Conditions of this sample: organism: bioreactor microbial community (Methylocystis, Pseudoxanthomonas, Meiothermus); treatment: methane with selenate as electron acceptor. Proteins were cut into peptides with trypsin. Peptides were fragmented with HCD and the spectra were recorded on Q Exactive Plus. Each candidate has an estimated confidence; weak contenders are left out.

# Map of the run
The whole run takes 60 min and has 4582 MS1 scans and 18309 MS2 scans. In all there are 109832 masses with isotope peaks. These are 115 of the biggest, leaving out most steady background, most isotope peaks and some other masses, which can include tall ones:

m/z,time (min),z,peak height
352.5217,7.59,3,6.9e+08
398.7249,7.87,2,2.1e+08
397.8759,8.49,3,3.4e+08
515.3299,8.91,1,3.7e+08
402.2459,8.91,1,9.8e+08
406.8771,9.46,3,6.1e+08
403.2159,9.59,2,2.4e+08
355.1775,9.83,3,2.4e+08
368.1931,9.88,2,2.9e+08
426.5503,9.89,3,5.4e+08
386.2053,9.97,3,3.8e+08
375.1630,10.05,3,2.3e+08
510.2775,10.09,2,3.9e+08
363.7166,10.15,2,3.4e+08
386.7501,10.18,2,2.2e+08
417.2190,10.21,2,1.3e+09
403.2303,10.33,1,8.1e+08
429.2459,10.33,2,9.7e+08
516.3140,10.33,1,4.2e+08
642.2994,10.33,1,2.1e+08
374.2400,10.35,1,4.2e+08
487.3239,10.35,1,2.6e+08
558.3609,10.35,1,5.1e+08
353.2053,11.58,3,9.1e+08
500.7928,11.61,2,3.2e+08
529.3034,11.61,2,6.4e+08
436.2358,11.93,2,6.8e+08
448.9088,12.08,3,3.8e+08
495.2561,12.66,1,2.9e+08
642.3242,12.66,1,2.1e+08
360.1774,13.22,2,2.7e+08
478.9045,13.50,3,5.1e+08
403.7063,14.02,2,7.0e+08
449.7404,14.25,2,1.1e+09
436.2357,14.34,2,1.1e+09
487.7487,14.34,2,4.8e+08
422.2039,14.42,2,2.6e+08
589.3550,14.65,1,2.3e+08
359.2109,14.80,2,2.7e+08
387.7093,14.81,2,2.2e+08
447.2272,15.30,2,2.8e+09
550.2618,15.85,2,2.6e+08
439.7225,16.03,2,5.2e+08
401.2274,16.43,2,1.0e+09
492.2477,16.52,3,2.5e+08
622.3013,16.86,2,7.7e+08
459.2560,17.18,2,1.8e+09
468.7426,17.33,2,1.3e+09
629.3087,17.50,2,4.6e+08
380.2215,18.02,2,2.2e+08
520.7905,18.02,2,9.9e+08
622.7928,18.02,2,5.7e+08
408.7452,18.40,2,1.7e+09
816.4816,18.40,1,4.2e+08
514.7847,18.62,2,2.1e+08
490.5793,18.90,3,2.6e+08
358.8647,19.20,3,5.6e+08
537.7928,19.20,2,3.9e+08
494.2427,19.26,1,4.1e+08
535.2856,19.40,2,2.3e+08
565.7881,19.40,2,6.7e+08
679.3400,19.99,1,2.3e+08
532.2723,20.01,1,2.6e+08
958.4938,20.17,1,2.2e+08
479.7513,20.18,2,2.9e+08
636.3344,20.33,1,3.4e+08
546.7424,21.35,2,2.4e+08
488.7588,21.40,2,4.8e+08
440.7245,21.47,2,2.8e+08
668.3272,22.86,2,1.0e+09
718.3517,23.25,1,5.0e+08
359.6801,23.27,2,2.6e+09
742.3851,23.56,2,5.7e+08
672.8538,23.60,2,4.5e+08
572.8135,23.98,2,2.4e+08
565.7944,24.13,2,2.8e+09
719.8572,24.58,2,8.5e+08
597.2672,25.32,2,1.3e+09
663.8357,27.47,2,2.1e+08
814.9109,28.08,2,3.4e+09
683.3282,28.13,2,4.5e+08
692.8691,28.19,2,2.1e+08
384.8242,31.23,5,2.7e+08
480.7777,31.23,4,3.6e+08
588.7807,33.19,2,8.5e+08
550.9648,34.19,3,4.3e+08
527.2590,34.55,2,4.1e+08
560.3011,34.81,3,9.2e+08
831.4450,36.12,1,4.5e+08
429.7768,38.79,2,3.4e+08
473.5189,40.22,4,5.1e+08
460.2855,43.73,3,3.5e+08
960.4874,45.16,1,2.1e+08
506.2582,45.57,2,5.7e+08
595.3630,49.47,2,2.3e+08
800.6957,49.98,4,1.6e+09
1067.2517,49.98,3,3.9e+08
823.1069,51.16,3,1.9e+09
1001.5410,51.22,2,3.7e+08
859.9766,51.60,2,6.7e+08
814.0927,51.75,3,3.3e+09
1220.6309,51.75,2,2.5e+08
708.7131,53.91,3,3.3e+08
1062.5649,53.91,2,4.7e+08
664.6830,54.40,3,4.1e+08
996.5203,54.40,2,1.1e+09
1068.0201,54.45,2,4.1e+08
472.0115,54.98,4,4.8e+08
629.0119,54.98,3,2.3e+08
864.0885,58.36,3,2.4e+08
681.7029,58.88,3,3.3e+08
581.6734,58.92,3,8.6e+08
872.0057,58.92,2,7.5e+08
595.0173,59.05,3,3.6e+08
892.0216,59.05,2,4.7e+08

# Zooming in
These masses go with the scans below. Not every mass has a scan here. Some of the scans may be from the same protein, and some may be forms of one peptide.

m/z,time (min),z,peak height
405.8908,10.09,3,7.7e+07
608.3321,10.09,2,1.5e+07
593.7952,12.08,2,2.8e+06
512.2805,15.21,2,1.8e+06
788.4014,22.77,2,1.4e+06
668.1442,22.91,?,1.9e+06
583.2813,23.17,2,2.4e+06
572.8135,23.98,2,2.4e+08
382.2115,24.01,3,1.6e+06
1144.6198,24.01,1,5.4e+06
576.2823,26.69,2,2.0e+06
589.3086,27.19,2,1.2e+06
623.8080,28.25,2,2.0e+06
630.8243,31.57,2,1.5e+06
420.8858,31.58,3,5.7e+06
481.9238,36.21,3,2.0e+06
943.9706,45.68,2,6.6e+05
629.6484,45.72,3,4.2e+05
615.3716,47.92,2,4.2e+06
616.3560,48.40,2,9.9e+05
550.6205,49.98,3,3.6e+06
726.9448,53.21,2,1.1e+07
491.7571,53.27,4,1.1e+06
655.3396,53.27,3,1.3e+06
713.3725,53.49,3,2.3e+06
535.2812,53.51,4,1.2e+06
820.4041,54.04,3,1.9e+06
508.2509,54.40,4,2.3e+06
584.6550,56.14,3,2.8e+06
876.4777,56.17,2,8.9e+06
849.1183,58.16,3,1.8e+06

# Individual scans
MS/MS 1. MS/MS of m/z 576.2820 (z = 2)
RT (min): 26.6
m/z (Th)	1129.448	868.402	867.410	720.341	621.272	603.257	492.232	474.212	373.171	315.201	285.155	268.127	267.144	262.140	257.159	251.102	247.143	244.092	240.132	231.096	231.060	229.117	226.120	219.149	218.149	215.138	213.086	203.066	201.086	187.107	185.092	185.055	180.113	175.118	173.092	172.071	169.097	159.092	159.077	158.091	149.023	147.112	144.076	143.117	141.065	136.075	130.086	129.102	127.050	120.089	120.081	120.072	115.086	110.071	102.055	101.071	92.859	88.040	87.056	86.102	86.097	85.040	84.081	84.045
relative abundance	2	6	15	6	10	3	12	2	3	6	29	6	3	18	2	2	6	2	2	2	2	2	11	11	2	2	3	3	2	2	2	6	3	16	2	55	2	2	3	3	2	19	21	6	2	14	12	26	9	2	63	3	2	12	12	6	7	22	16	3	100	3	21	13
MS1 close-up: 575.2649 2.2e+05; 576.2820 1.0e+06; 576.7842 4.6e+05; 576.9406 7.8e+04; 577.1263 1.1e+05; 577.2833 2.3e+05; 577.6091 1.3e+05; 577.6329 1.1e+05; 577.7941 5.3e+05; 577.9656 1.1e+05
ID: NGLFVETEDK, probability 99%
Source protein: Carbohydrate porin (F7D13_01985, A0ABX6EG17, Methylocystis rosea)
Peak assignments: E-H2O immonium (84.045), K-NH3 immonium (84.081), L/I immonium (86.097), a1 (87.056), D immonium (88.040), E immonium (102.055), F immonium (120.081), y1-H2O (129.102), y1-NH3 (130.086), a2 (144.076), y1 (147.112), b2 (172.071), internal ET-H2O (213.086), internal FV-CO (219.149), internal VE (229.117), internal ET (231.096), internal FV (247.143), a3 (257.159), y2 (262.140), b3-H2O (267.144), b3-NH3 (268.127), b3 (285.155), y3-H2O (373.171), y4 (492.232), y5-H2O (603.257), y5 (621.272), y6 (720.341), y7 (867.410)

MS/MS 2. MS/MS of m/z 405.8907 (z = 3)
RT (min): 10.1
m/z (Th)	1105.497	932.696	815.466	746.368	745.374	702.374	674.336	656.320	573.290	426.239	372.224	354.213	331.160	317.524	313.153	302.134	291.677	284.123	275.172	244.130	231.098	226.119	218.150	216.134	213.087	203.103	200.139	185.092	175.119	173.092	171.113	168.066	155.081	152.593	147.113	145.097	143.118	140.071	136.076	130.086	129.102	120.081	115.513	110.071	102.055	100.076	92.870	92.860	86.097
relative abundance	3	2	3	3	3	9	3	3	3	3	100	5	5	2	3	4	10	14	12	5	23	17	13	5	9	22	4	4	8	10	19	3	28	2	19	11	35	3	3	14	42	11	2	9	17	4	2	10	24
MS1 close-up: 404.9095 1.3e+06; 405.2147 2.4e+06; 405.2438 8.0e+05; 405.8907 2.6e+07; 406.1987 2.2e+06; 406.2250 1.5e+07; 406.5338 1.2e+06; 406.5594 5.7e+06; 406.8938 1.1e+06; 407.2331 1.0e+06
ID: VATELSKDPGAK, probability 99%
Source protein: a variant or close relative of Parvulin-like PPIase (LMG27198_10050, A0A9W6GSB2, Methylocystis echinoides)
Peak assignments: L/I immonium (86.097), E immonium (102.055), y1-H2O (129.102), y1-NH3 (130.086), a2 (143.118), internal AT-CO (145.097), y1 (147.113), internal PG (155.081), b2 (171.113), internal AT (173.092), internal DP-CO (185.092), y2-H2O (200.139), internal TE-CO (203.103), internal DP (213.087), internal SK (216.134), y2 (218.150), internal PGA (226.119), internal TE (231.098), y5(2+) (244.130), y3 (275.172), internal ATE-H2O (284.123), internal ATE (302.134), internal SKD-H2O (313.153), internal SKD (331.160), y4-H2O (354.213), y4 (372.224), y7 (702.374), y8 (815.466)

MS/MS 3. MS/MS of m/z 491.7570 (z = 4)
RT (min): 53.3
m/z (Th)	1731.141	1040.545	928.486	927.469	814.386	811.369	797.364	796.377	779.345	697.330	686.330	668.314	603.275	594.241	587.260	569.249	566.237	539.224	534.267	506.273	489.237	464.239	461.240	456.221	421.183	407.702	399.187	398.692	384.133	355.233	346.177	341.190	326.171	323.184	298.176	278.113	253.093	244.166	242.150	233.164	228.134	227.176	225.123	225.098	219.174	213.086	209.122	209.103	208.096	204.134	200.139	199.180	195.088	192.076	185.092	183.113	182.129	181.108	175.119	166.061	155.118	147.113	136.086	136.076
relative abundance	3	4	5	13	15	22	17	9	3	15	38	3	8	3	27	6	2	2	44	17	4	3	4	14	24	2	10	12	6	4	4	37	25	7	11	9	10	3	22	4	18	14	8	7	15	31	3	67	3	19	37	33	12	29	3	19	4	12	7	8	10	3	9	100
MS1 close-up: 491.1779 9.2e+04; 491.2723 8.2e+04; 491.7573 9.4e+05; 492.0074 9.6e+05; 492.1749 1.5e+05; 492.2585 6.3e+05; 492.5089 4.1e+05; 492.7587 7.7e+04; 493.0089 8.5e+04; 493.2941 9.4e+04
ID: AHPDLYNILLQVMDHGK, probability 99%
Source protein: ATP-dependent Clp protease ATP-binding subunit ClpA (clpA, A0ABX6EH39, Methylocystis rosea)
Peak assignments: Y immonium (136.076), y1 (147.113), a2 (181.108), internal PD-CO (185.092), internal HG (195.088), internal IL-CO (199.180), internal NI-CO (200.139), y2 (204.134), b2 (209.103), internal PD (213.086), internal DH-CO (225.098), internal IL (227.176), internal NI (228.134), internal LQ (242.150), internal DH (253.093), internal YN (278.113), y3-H2O (323.184), internal PDL (326.171), y3 (341.190), internal LLQ (355.233), internal MDH (384.133), y7-H2O(2+) (398.692), y7-NH3(2+) (399.187), y7(2+) (407.702), b4 (421.183), y4 (456.221), y8(2+) (464.239), internal PDLY (489.237), a5 (506.273), b5 (534.267), y5-H2O (569.249), y5 (587.260), internal PDLYN (603.275), y6-H2O (668.314), y6 (686.330), b6 (697.330), y7-H2O (796.377), y7-NH3 (797.364), b7 (811.369), y7 (814.386), y8 (927.469), y9 (1040.545)

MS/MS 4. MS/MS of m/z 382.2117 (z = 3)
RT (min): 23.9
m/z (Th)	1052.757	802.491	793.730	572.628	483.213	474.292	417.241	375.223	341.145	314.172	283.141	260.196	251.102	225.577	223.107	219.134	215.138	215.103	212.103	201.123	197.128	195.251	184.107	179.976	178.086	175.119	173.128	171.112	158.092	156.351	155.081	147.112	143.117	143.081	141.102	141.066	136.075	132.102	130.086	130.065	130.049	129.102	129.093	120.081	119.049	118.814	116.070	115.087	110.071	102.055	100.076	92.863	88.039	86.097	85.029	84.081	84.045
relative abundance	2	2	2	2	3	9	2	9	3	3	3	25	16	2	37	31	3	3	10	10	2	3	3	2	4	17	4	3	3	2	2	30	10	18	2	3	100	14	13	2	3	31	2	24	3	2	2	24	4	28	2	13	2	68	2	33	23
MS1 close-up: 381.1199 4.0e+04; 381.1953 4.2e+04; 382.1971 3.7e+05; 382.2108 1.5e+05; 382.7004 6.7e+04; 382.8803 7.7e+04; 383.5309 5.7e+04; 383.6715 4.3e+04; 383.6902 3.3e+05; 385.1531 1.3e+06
ID: AAAGTEAVVDLK, probability 90%
Source protein: Methane monooxygenase/ammonia monooxygenase subunit C (EHO51_01975, A0A3G8M3A3, Methylocystis rosea)
Peak assignments: E-H2O immonium (84.045), K-NH3 immonium (84.081), L/I immonium (86.097), D immonium (88.039), E immonium (102.055), a2 (115.087), y1-H2O (129.102), y1-NH3 (130.086), b2 (143.081), y1 (147.112), y2 (260.196), internal VVD (314.172), y3 (375.223), y4 (474.292)

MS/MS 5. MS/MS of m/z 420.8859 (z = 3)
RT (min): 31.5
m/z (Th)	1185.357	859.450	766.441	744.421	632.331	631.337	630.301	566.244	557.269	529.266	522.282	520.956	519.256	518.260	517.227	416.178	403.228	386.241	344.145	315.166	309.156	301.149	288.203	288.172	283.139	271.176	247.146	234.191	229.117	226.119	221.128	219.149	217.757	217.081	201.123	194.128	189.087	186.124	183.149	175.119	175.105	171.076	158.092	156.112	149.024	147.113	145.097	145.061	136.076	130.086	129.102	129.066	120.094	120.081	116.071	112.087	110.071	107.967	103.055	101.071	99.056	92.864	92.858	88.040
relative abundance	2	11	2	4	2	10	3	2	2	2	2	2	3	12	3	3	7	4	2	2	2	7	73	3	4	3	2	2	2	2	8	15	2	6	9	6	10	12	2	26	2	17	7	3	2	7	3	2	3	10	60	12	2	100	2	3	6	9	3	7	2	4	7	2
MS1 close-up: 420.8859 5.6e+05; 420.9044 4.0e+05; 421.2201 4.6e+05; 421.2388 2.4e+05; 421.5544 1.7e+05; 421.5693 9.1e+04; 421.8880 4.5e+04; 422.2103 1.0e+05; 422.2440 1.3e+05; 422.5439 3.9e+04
ID: KGDESLIDDIR, probability 99%
Source protein: Phosphoenolpyruvate carboxylase (ppc, A0ABX6EIP3, Methylocystis rosea)
Peak assignments: D immonium (88.040), R-NH3 immonium (112.087), y1-NH3 (158.092), y1 (175.119), b2 (186.124), y2-NH3 (271.176), b3-H2O (283.139), y2 (288.203), b3 (301.149), internal IDD (344.145), y3 (403.228), b5 (517.227), y4 (518.260), y9-H2O(2+) (529.266), b6 (630.301), y5 (631.337), y6 (744.421)

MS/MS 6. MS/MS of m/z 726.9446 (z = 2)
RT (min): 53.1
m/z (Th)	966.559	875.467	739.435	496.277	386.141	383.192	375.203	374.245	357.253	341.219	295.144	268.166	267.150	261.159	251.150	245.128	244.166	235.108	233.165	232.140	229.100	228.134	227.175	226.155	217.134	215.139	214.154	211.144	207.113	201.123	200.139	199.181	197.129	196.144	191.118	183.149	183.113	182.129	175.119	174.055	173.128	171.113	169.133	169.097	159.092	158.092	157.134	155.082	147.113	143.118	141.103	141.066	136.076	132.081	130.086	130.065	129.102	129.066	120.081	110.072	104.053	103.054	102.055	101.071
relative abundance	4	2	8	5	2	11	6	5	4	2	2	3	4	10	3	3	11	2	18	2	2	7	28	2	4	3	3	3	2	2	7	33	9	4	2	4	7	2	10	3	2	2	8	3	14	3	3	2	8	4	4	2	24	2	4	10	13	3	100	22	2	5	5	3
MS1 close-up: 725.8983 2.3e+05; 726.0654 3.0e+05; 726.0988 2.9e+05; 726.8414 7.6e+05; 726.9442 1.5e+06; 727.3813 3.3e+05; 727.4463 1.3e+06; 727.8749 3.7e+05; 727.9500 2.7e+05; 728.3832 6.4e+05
ID: LIFINLPVADLPK, probability 99%
Source protein: Lactoylglutathione lyase (F7D13_04425, A0ABX6EEV9, Methylocystis rosea)
Peak assignments: F immonium (120.081), y1-H2O (129.102), y1-NH3 (130.086), internal VA-CO (143.118), y1 (147.113), internal PV-CO (169.133), internal VA (171.113), internal LP-CO (183.149), internal PV (197.129), a2 (199.181), internal IN-CO (200.139), internal LP (211.144), y2-H2O (226.155), b2 (227.175), internal IN (228.134), internal IF-CO (233.165), y2 (244.166), internal IF (261.159), internal PVA (268.166), internal INL (341.219), y3 (357.253), b3 (374.245), internal FIN (375.203), internal PVAD (383.192), internal PVADL (496.277), y7 (739.435), y9 (966.559)

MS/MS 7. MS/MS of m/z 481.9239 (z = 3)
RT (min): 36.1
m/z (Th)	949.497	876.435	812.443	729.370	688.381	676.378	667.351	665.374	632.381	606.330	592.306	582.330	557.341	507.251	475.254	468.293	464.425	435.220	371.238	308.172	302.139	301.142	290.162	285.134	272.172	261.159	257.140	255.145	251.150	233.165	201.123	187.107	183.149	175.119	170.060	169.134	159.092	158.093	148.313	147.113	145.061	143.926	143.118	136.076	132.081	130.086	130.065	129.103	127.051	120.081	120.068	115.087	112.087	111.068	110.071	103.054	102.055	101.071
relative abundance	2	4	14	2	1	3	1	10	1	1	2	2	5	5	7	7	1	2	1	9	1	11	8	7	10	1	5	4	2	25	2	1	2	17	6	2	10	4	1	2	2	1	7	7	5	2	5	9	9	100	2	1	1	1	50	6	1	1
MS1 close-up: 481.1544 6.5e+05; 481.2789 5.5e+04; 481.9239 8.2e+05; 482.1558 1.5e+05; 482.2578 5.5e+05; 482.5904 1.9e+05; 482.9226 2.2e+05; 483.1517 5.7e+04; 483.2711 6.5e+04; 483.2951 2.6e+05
ID: FIGIHFM[Oxidation]NPVPR, probability 99%
Source protein: 3-hydroxybutyryl-CoA dehydrogenase (hbdA, A0A9W6GQT8, Methylocystis echinoides)
Peak assignments: H immonium (110.071), R-NH3 immonium (112.087), F immonium (120.081), y1-NH3 (158.093), y1 (175.119), a2 (233.165), internal IH (251.150), y2-NH3 (255.145), internal HF-CO (257.140), b2 (261.159), y2 (272.172), internal HF (285.134), internal GIH (308.172), y3 (371.238), y4 (468.293), y8-CH4SO(2+) (475.254), y8(2+) (507.251), y5 (582.330), y10(2+) (592.306), y6-CH4SO (665.374), y6 (729.370), y7-CH4SO (812.443), y7 (876.435), y8-CH4SO (949.497)

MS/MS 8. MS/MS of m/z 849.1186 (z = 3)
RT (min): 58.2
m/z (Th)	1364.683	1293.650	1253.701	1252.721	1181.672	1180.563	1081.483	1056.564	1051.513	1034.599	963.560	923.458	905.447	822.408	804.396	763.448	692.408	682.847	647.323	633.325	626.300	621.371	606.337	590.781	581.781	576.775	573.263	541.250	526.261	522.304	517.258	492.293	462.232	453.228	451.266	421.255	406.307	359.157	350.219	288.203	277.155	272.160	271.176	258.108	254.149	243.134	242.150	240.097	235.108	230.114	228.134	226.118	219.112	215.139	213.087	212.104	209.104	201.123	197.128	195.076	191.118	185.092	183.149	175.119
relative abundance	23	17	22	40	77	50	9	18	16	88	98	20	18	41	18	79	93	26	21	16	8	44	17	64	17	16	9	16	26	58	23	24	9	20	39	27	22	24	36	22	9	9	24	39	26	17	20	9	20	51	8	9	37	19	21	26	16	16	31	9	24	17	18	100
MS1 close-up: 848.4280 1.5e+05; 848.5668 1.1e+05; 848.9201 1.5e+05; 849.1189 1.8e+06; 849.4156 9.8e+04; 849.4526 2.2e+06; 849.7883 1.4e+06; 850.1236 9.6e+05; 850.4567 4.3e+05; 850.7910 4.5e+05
ID: VIHAAGGSETQELAFALASAVAYLR, probability 95%
Source protein: Methylmalonyl-CoA mutase (mutA_1, A0A9W6LQS0, Methylocystis echinoides)
Peak assignments: y1 (175.119), internal AF-CO (191.118), internal HA (209.104), internal TQ-H2O (212.104), internal EL-CO (215.139), internal AF (219.112), internal TQ (230.114), internal AY (235.108), internal QE-H2O (240.097), internal AVA (242.150), internal EL (243.134), internal LAS-H2O (254.149), internal QE (258.108), y2-NH3 (271.176), internal LAS (272.160), internal YL (277.155), y2 (288.203), b3 (350.219), internal ETQ (359.157), b4 (421.255), y3 (451.266), b10-H2O(2+) (453.228), b10(2+) (462.232), b5 (492.293), b11-H2O(2+) (517.258), y4 (522.304), b11(2+) (526.261), b12-H2O(2+) (581.781), b12(2+) (590.781), b7 (606.337), y5 (621.371), b13(2+) (647.323), b14(2+) (682.847), y6 (692.408), b9-H2O (804.396), b9 (822.408), b10-H2O (905.447), b10 (923.458), y9 (963.560), y10 (1034.599), b11 (1051.513), b12 (1180.563), y11 (1181.672), b13 (1293.650), b14 (1364.683)

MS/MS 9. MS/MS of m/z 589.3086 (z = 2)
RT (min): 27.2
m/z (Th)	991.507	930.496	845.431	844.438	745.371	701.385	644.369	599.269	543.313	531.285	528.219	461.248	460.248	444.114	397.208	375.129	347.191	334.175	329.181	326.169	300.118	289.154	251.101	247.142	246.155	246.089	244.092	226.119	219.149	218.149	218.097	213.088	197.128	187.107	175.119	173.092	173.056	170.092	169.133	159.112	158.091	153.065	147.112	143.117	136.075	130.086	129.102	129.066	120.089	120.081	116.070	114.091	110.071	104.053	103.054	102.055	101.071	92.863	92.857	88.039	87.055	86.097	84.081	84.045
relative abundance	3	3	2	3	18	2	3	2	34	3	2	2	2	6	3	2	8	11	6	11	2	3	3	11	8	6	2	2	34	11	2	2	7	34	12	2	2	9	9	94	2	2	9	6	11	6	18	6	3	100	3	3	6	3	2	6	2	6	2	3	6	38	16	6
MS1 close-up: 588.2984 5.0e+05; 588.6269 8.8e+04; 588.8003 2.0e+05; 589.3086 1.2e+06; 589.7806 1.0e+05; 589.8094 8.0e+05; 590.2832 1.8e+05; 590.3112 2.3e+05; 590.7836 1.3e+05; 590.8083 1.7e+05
ID: SVFVSDPVEAK, probability 99%
Source protein: Aspartate-semialdehyde dehydrogenase (asd, A0A9W6GV56, Methylocystis echinoides)
Peak assignments: E-H2O immonium (84.045), K-NH3 immonium (84.081), D immonium (88.039), E immonium (102.055), F immonium (120.081), y1-H2O (129.102), y1-NH3 (130.086), y1 (147.112), a2 (159.112), internal PV-CO (169.133), b2 (187.107), internal PV (197.128), internal DP (213.088), y2 (218.149), internal VF-CO (219.149), internal VF (247.142), internal SDP (300.118), internal PVE (326.169), y3-H2O (329.181), b3 (334.175), y3 (347.191), internal PVEA (397.208), y5 (543.313), y7 (745.371), y8 (844.438), y9 (991.507)

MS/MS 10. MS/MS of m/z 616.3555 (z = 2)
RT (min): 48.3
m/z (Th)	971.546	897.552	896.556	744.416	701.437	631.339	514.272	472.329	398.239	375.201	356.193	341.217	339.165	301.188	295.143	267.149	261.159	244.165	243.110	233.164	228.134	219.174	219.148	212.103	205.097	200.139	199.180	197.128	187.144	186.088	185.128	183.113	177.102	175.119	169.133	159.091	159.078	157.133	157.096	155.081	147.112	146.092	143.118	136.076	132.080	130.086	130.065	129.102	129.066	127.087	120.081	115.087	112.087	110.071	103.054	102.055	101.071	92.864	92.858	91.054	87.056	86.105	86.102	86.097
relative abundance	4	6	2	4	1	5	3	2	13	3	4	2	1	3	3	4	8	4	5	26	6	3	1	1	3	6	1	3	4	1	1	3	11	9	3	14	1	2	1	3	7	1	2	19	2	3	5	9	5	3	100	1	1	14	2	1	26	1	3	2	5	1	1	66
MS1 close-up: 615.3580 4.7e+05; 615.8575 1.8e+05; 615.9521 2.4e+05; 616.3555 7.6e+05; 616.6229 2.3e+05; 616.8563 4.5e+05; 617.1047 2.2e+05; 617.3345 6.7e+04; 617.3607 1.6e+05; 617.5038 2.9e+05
ID: FLNLLNQLEK, probability 98%
Source protein: Anti-sigma factor NepR domain-containing protein (LMG27198_01650, A0A9W6GQP8, Methylocystis echinoides)
Peak assignments: L/I immonium (86.097), N immonium (87.056), Q immonium (101.071), E immonium (102.055), F immonium (120.081), y1-H2O (129.102), y1-NH3 (130.086), y1 (147.112), internal LN-CO (200.139), internal LN (228.134), a2 (233.164), internal NQ (243.110), b2 (261.159), internal LNL (341.217), internal LNQ (356.193), b3 (375.201), y5 (631.339), y6 (744.416), y8 (971.546)

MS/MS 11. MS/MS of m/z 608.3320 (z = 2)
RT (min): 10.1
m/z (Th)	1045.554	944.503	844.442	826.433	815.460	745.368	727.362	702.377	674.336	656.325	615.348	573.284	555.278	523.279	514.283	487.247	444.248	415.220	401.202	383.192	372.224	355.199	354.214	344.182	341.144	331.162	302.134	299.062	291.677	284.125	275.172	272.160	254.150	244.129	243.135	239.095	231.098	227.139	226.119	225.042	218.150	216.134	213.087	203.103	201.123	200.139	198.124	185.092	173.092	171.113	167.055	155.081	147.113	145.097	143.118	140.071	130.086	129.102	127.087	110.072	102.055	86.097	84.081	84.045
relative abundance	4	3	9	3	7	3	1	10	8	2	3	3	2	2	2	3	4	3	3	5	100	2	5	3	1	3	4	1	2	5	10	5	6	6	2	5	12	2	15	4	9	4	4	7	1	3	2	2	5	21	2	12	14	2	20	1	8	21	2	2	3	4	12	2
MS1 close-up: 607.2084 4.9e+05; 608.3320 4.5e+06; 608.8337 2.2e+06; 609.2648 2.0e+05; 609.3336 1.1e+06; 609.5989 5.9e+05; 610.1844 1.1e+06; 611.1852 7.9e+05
Same neutral mass as scan 2, at another charge and at about the same time. Recurring here: scan 2's b2, y1, y2, y3, y4, y7 and y8.
ID: VATELSKDPGAK, probability 99%
Source protein: a variant or close relative of Parvulin-like PPIase (LMG27198_10050, A0A9W6GSB2, Methylocystis echinoides)
Peak assignments: E-H2O immonium (84.045), K-NH3 immonium (84.081), L/I immonium (86.097), E immonium (102.055), internal PG-CO (127.087), y1-H2O (129.102), y1-NH3 (130.086), a2 (143.118), internal AT-CO (145.097), y1 (147.113), internal PG (155.081), b2 (171.113), internal AT (173.092), internal DP-CO (185.092), internal SK-H2O (198.124), y2-H2O (200.139), y2-NH3 (201.123), internal TE-CO (203.103), internal DP (213.087), internal SK (216.134), y2 (218.150), internal PGA (226.119), internal TE (231.098), internal EL (243.135), internal KD (244.129), b3-H2O (254.150), b3 (272.160), y3 (275.172), internal ATE-H2O (284.125), internal ATE (302.134), internal SKD (331.162), internal DPGA (341.144), internal TEL (344.182), y4-H2O (354.214), y4-NH3 (355.199), y4 (372.224), b4-H2O (383.192), b4 (401.202), internal ATEL (415.220), internal LSKD (444.248), y5 (487.247), b5 (514.283), y10(2+) (523.279), y6 (615.348), y7 (702.377), y8 (815.460), b8-H2O (826.433), b8 (844.442), y9 (944.503), y10 (1045.554)

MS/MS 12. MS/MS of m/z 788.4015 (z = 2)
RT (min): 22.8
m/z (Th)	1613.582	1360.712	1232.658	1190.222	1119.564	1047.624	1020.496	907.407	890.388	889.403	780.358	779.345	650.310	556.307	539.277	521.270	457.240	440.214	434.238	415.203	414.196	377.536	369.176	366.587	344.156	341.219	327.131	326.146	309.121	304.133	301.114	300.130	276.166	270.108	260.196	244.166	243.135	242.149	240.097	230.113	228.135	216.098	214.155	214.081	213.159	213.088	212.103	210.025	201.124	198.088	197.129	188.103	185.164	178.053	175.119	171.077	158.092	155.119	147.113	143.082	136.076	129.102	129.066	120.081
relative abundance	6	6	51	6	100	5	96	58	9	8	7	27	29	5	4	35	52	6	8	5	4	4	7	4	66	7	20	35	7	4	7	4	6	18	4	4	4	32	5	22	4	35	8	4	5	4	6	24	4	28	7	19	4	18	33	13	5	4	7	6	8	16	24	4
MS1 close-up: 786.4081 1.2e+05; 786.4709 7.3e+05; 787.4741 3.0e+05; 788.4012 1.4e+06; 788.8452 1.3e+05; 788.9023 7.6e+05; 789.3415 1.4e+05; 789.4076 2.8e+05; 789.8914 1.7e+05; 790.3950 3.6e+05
ID: NTQIVLQEESGTTR, probability 99%
Source protein: Methylmalonyl-CoA mutase (EHO51_10705, A0A3G8M797, Methylocystis rosea)
Peak assignments: y1-NH3 (158.092), y1 (175.119), internal IV-CO (185.164), a2 (188.103), b2-H2O (198.088), internal TQ-H2O (212.103), internal IV (213.159), internal QI-CO (214.155), b2 (216.098), internal TQ (230.113), internal QI (242.149), y2 (276.166), b3-H2O (326.146), b3-NH3 (327.131), internal QIV (341.219), b3 (344.156), y4 (434.238), b4-NH3 (440.214), b4 (457.240), y5 (521.270), b5-NH3 (539.277), b5 (556.307), y6 (650.310), y7 (779.345), y8-H2O (889.403), y8-NH3 (890.388), y8 (907.407), y9 (1020.496), y10 (1119.564), y11 (1232.658), y12 (1360.712)

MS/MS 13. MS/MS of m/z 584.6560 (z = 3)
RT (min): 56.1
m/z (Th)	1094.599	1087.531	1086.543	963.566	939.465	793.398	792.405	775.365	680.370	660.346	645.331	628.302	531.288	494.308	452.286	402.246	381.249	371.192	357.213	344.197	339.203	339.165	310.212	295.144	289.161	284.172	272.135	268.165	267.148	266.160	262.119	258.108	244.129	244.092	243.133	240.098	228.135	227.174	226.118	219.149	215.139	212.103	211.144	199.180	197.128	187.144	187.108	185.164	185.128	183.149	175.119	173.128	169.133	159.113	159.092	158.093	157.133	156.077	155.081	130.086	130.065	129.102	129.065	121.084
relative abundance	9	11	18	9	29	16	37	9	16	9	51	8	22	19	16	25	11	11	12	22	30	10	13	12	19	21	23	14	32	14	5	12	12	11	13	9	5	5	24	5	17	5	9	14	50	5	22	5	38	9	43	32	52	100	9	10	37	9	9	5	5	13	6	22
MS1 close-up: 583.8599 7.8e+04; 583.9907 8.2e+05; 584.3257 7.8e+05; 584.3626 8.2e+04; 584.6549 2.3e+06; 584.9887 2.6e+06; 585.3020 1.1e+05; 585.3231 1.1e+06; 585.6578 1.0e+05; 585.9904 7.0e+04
ID: LAATLPVFFFNEINR, probability 99%
Source protein: ATPase AAA (moxR, A0A9W6GYU7, Methylocystis echinoides)
Peak assignments: a2 (157.133), y1-NH3 (158.093), y1 (175.119), b2 (185.128), internal AAT-H2O (226.118), internal AAT (244.129), y2-NH3 (272.135), y2 (289.161), internal LPV (310.212), b4-H2O (339.203), internal PVF (344.197), b4 (357.213), y3 (402.246), b5-H2O (452.286), y4 (531.288), y5-NH3 (628.302), y5 (645.331), y6-NH3 (775.365), y6 (792.405), y7 (939.465), y8 (1086.543)

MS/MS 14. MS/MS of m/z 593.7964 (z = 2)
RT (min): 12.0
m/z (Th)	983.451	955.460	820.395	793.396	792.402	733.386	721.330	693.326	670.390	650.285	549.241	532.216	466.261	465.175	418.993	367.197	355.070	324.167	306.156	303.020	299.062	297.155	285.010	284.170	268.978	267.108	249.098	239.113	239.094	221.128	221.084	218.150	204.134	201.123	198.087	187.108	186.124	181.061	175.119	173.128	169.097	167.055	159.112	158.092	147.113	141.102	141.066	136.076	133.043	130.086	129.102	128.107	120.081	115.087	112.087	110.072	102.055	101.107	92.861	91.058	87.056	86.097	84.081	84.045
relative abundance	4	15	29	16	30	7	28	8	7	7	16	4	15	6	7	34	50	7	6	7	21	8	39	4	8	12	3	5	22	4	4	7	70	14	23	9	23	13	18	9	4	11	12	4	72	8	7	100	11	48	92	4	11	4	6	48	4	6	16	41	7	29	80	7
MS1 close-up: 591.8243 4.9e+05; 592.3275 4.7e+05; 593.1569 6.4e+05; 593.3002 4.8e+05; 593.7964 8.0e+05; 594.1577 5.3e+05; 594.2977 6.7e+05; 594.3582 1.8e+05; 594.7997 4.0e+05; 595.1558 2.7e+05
ID: RYGGDTAVYGK, probability 99%
Source protein: Formylmethanofuran dehydrogenase subunit C (EHO51_08975, A0A3G8M4I9, Methylocystis rosea)
Peak assignments: K-NH3 immonium (84.081), K immonium (101.107), R-NH3 immonium (112.087), y1-H2O (129.102), y1-NH3 (130.086), Y immonium (136.076), y1 (147.113), y2-H2O (186.124), y2-NH3 (187.108), y2 (204.134), y3 (367.197), y4 (466.261), b5-NH3 (532.216), b5 (549.241), b6 (650.285), a7 (693.326), b7 (721.330), a8 (792.402), b8 (820.395), a9 (955.460), b9 (983.451)

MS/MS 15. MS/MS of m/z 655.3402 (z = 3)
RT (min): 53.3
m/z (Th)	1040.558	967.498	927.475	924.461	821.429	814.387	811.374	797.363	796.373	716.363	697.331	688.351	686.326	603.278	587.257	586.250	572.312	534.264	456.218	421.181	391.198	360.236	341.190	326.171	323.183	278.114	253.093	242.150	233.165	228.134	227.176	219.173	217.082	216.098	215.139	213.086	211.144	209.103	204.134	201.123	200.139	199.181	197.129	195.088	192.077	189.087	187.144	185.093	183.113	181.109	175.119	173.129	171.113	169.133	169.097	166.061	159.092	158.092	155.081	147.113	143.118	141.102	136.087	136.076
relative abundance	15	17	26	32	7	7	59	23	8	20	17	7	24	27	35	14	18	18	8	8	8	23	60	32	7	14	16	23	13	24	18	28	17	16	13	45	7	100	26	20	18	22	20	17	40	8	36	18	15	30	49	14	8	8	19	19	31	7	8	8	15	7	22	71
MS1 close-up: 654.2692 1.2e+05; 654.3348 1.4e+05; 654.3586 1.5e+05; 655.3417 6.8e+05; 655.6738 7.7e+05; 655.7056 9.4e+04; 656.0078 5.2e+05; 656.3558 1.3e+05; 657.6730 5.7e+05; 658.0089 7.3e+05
Same neutral mass as scan 3, at another charge and at about the same time. Recurring here: scan 3's y2, y3, y4, y5, y6, y7, y8 and y9.
ID: AHPDLYNILLQVMDHGK, probability 99%
Source protein: ATP-dependent Clp protease ATP-binding subunit ClpA (clpA, A0ABX6EH39, Methylocystis rosea)
Peak assignments: Y immonium (136.076), y1 (147.113), a2 (181.109), internal PD-CO (185.093), internal HG (195.088), internal IL-CO (199.181), internal NI-CO (200.139), y2 (204.134), b2 (209.103), internal PD (213.086), internal IL (227.176), internal NI (228.134), internal LQ (242.150), internal DH (253.093), internal YN (278.114), y3-H2O (323.183), internal PDL (326.171), y3 (341.190), internal LYN (391.198), b4 (421.181), y4 (456.218), b5 (534.264), y5 (587.257), internal PDLYN (603.278), y6 (686.326), b6 (697.331), internal PDLYNI (716.363), y7-H2O (796.373), y7-NH3 (797.363), b7 (811.374), y7 (814.387), y14-NH3(2+) (821.429), b8 (924.461), y8 (927.475), y9 (1040.558)

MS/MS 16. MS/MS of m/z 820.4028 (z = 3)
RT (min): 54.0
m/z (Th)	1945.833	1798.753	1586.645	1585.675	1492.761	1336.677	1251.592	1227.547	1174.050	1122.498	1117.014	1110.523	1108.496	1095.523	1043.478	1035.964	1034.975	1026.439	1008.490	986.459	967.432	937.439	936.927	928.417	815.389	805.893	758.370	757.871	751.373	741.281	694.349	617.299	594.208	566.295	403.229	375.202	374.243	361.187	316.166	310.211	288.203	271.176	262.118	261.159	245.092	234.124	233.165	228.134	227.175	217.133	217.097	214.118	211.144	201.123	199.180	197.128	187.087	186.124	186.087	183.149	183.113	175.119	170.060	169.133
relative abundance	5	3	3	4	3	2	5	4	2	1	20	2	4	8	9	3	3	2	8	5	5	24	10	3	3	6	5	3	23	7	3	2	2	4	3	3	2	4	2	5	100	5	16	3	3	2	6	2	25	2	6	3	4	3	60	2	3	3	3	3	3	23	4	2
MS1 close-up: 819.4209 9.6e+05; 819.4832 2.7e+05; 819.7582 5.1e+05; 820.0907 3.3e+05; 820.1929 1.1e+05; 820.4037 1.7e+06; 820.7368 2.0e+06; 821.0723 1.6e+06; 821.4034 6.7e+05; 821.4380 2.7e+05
ID: no peptide assigned

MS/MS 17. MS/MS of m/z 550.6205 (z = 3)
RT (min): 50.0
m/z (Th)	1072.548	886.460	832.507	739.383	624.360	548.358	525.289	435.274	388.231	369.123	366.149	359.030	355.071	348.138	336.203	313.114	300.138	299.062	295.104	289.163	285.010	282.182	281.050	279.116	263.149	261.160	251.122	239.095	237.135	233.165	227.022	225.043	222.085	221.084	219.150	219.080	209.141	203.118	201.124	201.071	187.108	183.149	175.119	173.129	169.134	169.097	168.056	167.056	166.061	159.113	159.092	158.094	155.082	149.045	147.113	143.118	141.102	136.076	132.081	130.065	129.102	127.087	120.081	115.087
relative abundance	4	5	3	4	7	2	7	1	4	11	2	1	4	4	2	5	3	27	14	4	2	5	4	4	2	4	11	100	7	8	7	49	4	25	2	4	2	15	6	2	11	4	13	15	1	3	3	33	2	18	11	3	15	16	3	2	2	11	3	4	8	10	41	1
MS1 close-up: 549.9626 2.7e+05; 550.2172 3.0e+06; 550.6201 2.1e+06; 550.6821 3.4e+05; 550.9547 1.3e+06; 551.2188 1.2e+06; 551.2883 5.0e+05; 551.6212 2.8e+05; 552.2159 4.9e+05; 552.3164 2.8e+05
ID: ISVFMSVFDVHVNR, probability 99%
Source protein: Phosphatidylserine decarboxylase proenzyme (psd, A0ABX6EMZ2, Methylocystis rosea)
Peak assignments: F immonium (120.081), y1-NH3 (158.094), a2 (173.129), y1 (175.119), b2 (201.124), y4(2+) (263.149), b3-H2O (282.182), y2 (289.163), y3 (388.231), y4 (525.289), y5 (624.360), y6 (739.383), y7 (886.460), y9 (1072.548)

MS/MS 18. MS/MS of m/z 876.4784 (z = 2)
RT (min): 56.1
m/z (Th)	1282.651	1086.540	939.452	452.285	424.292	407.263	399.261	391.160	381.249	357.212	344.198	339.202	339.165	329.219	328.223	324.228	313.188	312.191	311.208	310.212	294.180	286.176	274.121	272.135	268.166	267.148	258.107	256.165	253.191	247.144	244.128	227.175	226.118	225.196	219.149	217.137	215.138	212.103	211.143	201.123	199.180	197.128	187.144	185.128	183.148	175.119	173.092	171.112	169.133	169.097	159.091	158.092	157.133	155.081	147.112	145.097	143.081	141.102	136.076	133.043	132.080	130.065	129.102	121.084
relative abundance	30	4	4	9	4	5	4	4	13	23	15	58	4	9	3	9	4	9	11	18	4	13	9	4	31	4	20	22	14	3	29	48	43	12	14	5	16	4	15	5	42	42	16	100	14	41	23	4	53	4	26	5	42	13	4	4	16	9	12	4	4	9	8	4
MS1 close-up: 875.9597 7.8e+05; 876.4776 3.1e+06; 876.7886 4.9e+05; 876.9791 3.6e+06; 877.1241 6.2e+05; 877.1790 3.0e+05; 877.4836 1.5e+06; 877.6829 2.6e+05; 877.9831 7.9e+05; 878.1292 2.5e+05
Same neutral mass as scan 13, in a different charge state and at about the same time. Shared peaks include that scan's b2, b4, y1 and y8.
ID: LAATLPVFFFNEINR, probability 99%
Source protein: ATPase AAA (moxR, A0A9W6GYU7, Methylocystis echinoides)
Peak assignments: a2 (157.133), y1-NH3 (158.092), y1 (175.119), b2 (185.128), internal AAT-H2O (226.118), internal AAT (244.128), b3 (256.165), internal ATL-H2O (268.166), y2-NH3 (272.135), internal ATL (286.176), internal TLP-H2O (294.180), internal LPV (310.212), internal TLP (312.191), a4 (329.219), b4-H2O (339.202), internal PVF (344.198), b4 (357.212), internal FNE (391.160), b5-H2O (452.285), y8 (1086.540), y10 (1282.651)

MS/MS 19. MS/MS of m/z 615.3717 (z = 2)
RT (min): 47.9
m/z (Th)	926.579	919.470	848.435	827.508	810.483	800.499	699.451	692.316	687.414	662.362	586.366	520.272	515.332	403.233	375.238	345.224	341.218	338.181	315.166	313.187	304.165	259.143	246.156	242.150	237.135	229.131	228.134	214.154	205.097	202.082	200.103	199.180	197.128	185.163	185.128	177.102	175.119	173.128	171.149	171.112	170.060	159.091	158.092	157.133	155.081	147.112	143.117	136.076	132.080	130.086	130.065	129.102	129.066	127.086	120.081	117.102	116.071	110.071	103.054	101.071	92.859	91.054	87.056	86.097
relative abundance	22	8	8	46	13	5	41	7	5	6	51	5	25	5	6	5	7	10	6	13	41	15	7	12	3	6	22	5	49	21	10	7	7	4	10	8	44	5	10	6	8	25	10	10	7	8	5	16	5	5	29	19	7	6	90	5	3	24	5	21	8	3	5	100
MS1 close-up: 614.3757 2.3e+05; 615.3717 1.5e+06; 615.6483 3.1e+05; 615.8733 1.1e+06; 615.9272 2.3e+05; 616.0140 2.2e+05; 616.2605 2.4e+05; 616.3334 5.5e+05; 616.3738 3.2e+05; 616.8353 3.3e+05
ID: FGVVQIAGLVAR, probability 99%
Source protein: Phosphatidylserine decarboxylase proenzyme (psd, A0ABX6EMZ2, Methylocystis rosea)
Peak assignments: L/I immonium (86.097), Q immonium (101.071), F immonium (120.081), internal AG (129.066), internal GL-CO (143.117), internal IA-CO (157.133), y1-NH3 (158.092), internal GL (171.112), y1 (175.119), a2 (177.102), internal IA (185.128), b2 (205.097), internal QI-CO (214.154), internal VQ (228.134), y2-NH3 (229.131), internal QI (242.150), y2 (246.156), b3 (304.165), internal QIA (313.187), internal VQI (341.218), y3 (345.224), a4 (375.238), b4 (403.233), y5 (515.332), y6 (586.366), y7 (699.451), y8-NH3 (810.483), y8 (827.508), y9 (926.579)

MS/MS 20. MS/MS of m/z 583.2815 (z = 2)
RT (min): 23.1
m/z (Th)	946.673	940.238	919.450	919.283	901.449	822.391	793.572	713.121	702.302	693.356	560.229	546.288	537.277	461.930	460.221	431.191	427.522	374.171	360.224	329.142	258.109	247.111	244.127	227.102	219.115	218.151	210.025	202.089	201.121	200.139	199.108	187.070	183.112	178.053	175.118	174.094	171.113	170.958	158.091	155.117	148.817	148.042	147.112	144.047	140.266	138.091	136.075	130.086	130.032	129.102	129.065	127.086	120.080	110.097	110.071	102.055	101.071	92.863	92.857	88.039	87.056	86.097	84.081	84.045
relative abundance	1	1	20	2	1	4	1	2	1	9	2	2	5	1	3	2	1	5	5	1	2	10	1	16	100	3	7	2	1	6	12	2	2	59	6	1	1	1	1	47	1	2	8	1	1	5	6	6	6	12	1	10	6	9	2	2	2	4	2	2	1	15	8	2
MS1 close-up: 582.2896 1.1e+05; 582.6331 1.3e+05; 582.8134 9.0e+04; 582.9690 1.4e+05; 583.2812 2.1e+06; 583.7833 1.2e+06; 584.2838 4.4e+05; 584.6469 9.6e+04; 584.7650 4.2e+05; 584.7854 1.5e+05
ID: no reliable match

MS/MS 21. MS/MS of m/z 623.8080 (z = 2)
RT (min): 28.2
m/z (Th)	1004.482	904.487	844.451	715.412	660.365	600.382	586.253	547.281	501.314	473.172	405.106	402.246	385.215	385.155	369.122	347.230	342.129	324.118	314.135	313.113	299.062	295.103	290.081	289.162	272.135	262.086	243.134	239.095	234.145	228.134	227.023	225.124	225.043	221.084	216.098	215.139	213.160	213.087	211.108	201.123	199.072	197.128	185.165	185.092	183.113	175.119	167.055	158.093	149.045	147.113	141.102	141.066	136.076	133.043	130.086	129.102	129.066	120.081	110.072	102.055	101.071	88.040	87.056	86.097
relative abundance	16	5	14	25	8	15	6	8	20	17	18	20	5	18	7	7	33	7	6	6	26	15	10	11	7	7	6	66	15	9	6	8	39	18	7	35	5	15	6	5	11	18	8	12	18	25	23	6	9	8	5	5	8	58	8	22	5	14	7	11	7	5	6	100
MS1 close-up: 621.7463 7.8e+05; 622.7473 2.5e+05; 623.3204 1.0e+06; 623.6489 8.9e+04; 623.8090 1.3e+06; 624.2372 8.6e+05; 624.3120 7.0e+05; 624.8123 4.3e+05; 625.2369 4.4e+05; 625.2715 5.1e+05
ID: ELC[Carbamidomethyl]EDVVLNR, probability 99%
Source protein: Methionine synthase (metH, A0A9W6GR65, Methylocystis echinoides)
Peak assignments: L/I immonium (86.097), N immonium (87.056), D immonium (88.040), a1 (102.055), C(cam) immonium (133.043), y1-NH3 (158.093), y1 (175.119), a2 (215.139), b2-H2O (225.124), b2 (243.134), y2-NH3 (272.135), y2 (289.162), b3-H2O (385.155), y3-NH3 (385.215), y3 (402.246), internal C[Carbamidomethyl]ED (405.106), y4 (501.314), y5 (600.382), y6 (715.412), y7 (844.451), y8 (1004.482)

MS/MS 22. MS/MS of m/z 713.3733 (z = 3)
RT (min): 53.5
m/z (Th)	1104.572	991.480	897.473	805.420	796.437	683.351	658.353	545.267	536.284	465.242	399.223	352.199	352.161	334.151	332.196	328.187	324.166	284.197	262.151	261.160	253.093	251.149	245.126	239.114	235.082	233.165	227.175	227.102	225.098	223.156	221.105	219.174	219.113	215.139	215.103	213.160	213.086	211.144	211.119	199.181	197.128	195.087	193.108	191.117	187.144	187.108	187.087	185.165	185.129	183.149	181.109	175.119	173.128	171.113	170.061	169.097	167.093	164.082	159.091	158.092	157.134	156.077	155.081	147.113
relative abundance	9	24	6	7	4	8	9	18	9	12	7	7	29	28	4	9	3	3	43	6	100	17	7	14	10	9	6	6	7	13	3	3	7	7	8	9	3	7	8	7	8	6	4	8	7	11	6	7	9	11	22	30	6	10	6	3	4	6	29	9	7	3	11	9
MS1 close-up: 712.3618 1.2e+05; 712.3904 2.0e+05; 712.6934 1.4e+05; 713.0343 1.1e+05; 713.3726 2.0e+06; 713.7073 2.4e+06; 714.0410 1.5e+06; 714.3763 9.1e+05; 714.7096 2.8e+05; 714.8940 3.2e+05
ID: HDVIAFLTHLAEFIGPDSR, probability 99%
Source protein: Adenylosuccinate lyase (purB, A0A9W6GRB6, Methylocystis echinoides)
Peak assignments: internal GP (155.081), internal IA-CO (157.134), y1-NH3 (158.092), internal IG (171.113), y1 (175.119), internal IA (185.129), internal VI-CO (185.165), internal DV-CO (187.108), internal LT-CO (187.144), internal AF-CO (191.117), internal LT-H2O (197.128), internal TH-CO (211.119), internal PD (213.086), internal VI (213.160), internal DV (215.103), internal LT (215.139), internal AF (219.113), internal TH-H2O (221.105), internal HL-CO (223.156), a2 (225.098), internal FL-CO (233.165), b2-H2O (235.082), internal TH (239.114), y2-NH3 (245.126), internal HL (251.149), b2 (253.093), internal FL (261.160), y2 (262.151), internal VIA (284.197), a3 (324.166), internal DVI (328.187), internal IAF (332.196), b3-H2O (334.151), b3 (352.161), internal LTH (352.199), internal DVIA (399.223), b4 (465.242), b5 (536.284), b6 (683.351), b7 (796.437), b8 (897.473), y9 (991.480), y10 (1104.572)

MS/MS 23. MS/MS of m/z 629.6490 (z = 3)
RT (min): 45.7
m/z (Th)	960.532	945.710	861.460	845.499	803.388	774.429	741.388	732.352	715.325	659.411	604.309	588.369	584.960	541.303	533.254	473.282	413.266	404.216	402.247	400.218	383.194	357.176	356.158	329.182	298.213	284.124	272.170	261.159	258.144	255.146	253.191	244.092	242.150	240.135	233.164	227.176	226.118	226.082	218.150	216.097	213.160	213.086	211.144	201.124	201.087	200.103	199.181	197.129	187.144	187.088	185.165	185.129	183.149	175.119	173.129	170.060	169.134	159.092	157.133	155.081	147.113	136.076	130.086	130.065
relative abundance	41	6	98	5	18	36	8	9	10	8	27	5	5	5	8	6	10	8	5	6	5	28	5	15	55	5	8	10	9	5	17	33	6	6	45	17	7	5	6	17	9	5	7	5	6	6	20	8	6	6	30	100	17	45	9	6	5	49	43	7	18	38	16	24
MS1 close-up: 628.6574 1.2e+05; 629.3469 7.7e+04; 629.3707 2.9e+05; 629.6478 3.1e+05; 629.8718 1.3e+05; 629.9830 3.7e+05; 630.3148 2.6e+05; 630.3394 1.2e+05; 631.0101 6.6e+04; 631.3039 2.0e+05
ID: NELLAAETELAQAEGAEK, probability 98%
Source protein: Outer membrane efflux protein (LMG27198_29560, A0A9W6GW55, Methylocystis echinoides)
Peak assignments: y1-NH3 (130.086), y1 (147.113), a2 (216.097), b2-H2O (226.082), b2 (244.092), y2-H2O (258.144), a3 (329.182), b3 (357.176), y4 (404.216), y5 (533.254), b5 (541.303), y7-NH3 (715.325), y7 (732.352), y8 (803.388)

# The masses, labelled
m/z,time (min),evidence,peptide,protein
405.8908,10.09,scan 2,VATELSKDPGAK,a variant or close relative of Parvulin-like PPIase (A0A9W6GSB2)
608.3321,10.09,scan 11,VATELSKDPGAK,a variant or close relative of Parvulin-like PPIase (A0A9W6GSB2)
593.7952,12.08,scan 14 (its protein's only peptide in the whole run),RYGGDTAVYGK,Formylmethanofuran dehydrogenase subunit C (A0A3G8M4I9) (rests on one peptide)
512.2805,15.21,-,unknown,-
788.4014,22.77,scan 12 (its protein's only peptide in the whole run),NTQIVLQEESGTTR,Methylmalonyl-CoA mutase (A0A3G8M797) (rests on one peptide)
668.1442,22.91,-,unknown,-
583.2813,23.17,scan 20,unknown,-
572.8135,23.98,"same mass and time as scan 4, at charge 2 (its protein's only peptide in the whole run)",AAAGTEAVVDLK,Methane monooxygenase/ammonia monooxygenase subunit C (A0A3G8M3A3) (rests on one peptide)
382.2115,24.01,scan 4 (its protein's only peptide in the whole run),AAAGTEAVVDLK,Methane monooxygenase/ammonia monooxygenase subunit C (A0A3G8M3A3) (rests on one peptide)
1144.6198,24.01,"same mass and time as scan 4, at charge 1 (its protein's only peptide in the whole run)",AAAGTEAVVDLK,Methane monooxygenase/ammonia monooxygenase subunit C (A0A3G8M3A3) (rests on one peptide)
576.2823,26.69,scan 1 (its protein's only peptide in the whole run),NGLFVETEDK,Carbohydrate porin (A0ABX6EG17) (rests on one peptide)
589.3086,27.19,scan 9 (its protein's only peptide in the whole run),SVFVSDPVEAK,asd (rests on one peptide)
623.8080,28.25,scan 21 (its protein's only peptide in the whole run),ELC[Carbamidomethyl]EDVVLNR,metH (rests on one peptide)
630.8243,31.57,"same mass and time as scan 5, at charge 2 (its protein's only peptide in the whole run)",KGDESLIDDIR,ppc (rests on one peptide)
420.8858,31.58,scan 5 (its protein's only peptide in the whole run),KGDESLIDDIR,ppc (rests on one peptide)
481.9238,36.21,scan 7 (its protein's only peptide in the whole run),FIGIHFM[Oxidation]NPVPR,hbdA (rests on one peptide)
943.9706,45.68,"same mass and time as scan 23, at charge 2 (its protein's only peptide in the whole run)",NELLAAETELAQAEGAEK,Outer membrane efflux protein (A0A9W6GW55) (rests on one peptide)
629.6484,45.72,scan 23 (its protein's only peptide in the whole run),NELLAAETELAQAEGAEK,Outer membrane efflux protein (A0A9W6GW55) (rests on one peptide)
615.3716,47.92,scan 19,FGVVQIAGLVAR,psd
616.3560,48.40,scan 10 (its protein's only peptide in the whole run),FLNLLNQLEK,Anti-sigma factor NepR domain-containing protein (A0A9W6GQP8) (rests on one peptide)
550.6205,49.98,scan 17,ISVFMSVFDVHVNR,psd
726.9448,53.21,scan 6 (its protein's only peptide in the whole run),LIFINLPVADLPK,Lactoylglutathione lyase (A0ABX6EEV9) (rests on one peptide)
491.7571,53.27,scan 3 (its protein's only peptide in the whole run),AHPDLYNILLQVMDHGK,clpA (rests on one peptide)
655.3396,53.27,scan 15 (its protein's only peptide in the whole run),AHPDLYNILLQVMDHGK,clpA (rests on one peptide)
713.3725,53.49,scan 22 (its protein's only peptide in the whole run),HDVIAFLTHLAEFIGPDSR,purB (rests on one peptide)
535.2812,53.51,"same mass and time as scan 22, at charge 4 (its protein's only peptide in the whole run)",HDVIAFLTHLAEFIGPDSR,purB (rests on one peptide)
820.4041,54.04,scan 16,unknown,-
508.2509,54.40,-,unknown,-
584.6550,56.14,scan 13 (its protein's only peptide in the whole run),LAATLPVFFFNEINR,moxR (rests on one peptide)
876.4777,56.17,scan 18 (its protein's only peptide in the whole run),LAATLPVFFFNEINR,moxR (rests on one peptide)
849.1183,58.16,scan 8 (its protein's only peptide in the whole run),VIHAAGGSETQELAFALASAVAYLR,Methylmalonyl-CoA mutase (A0A9W6LQS0) (rests on one peptide)

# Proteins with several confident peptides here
- Scans 17 and 19: 2 peptides of Phosphatidylserine decarboxylase proenzyme (psd, A0ABX6EMZ2, Methylocystis rosea). These scans cover residues 115-128 and 171-182 of its 249 residues.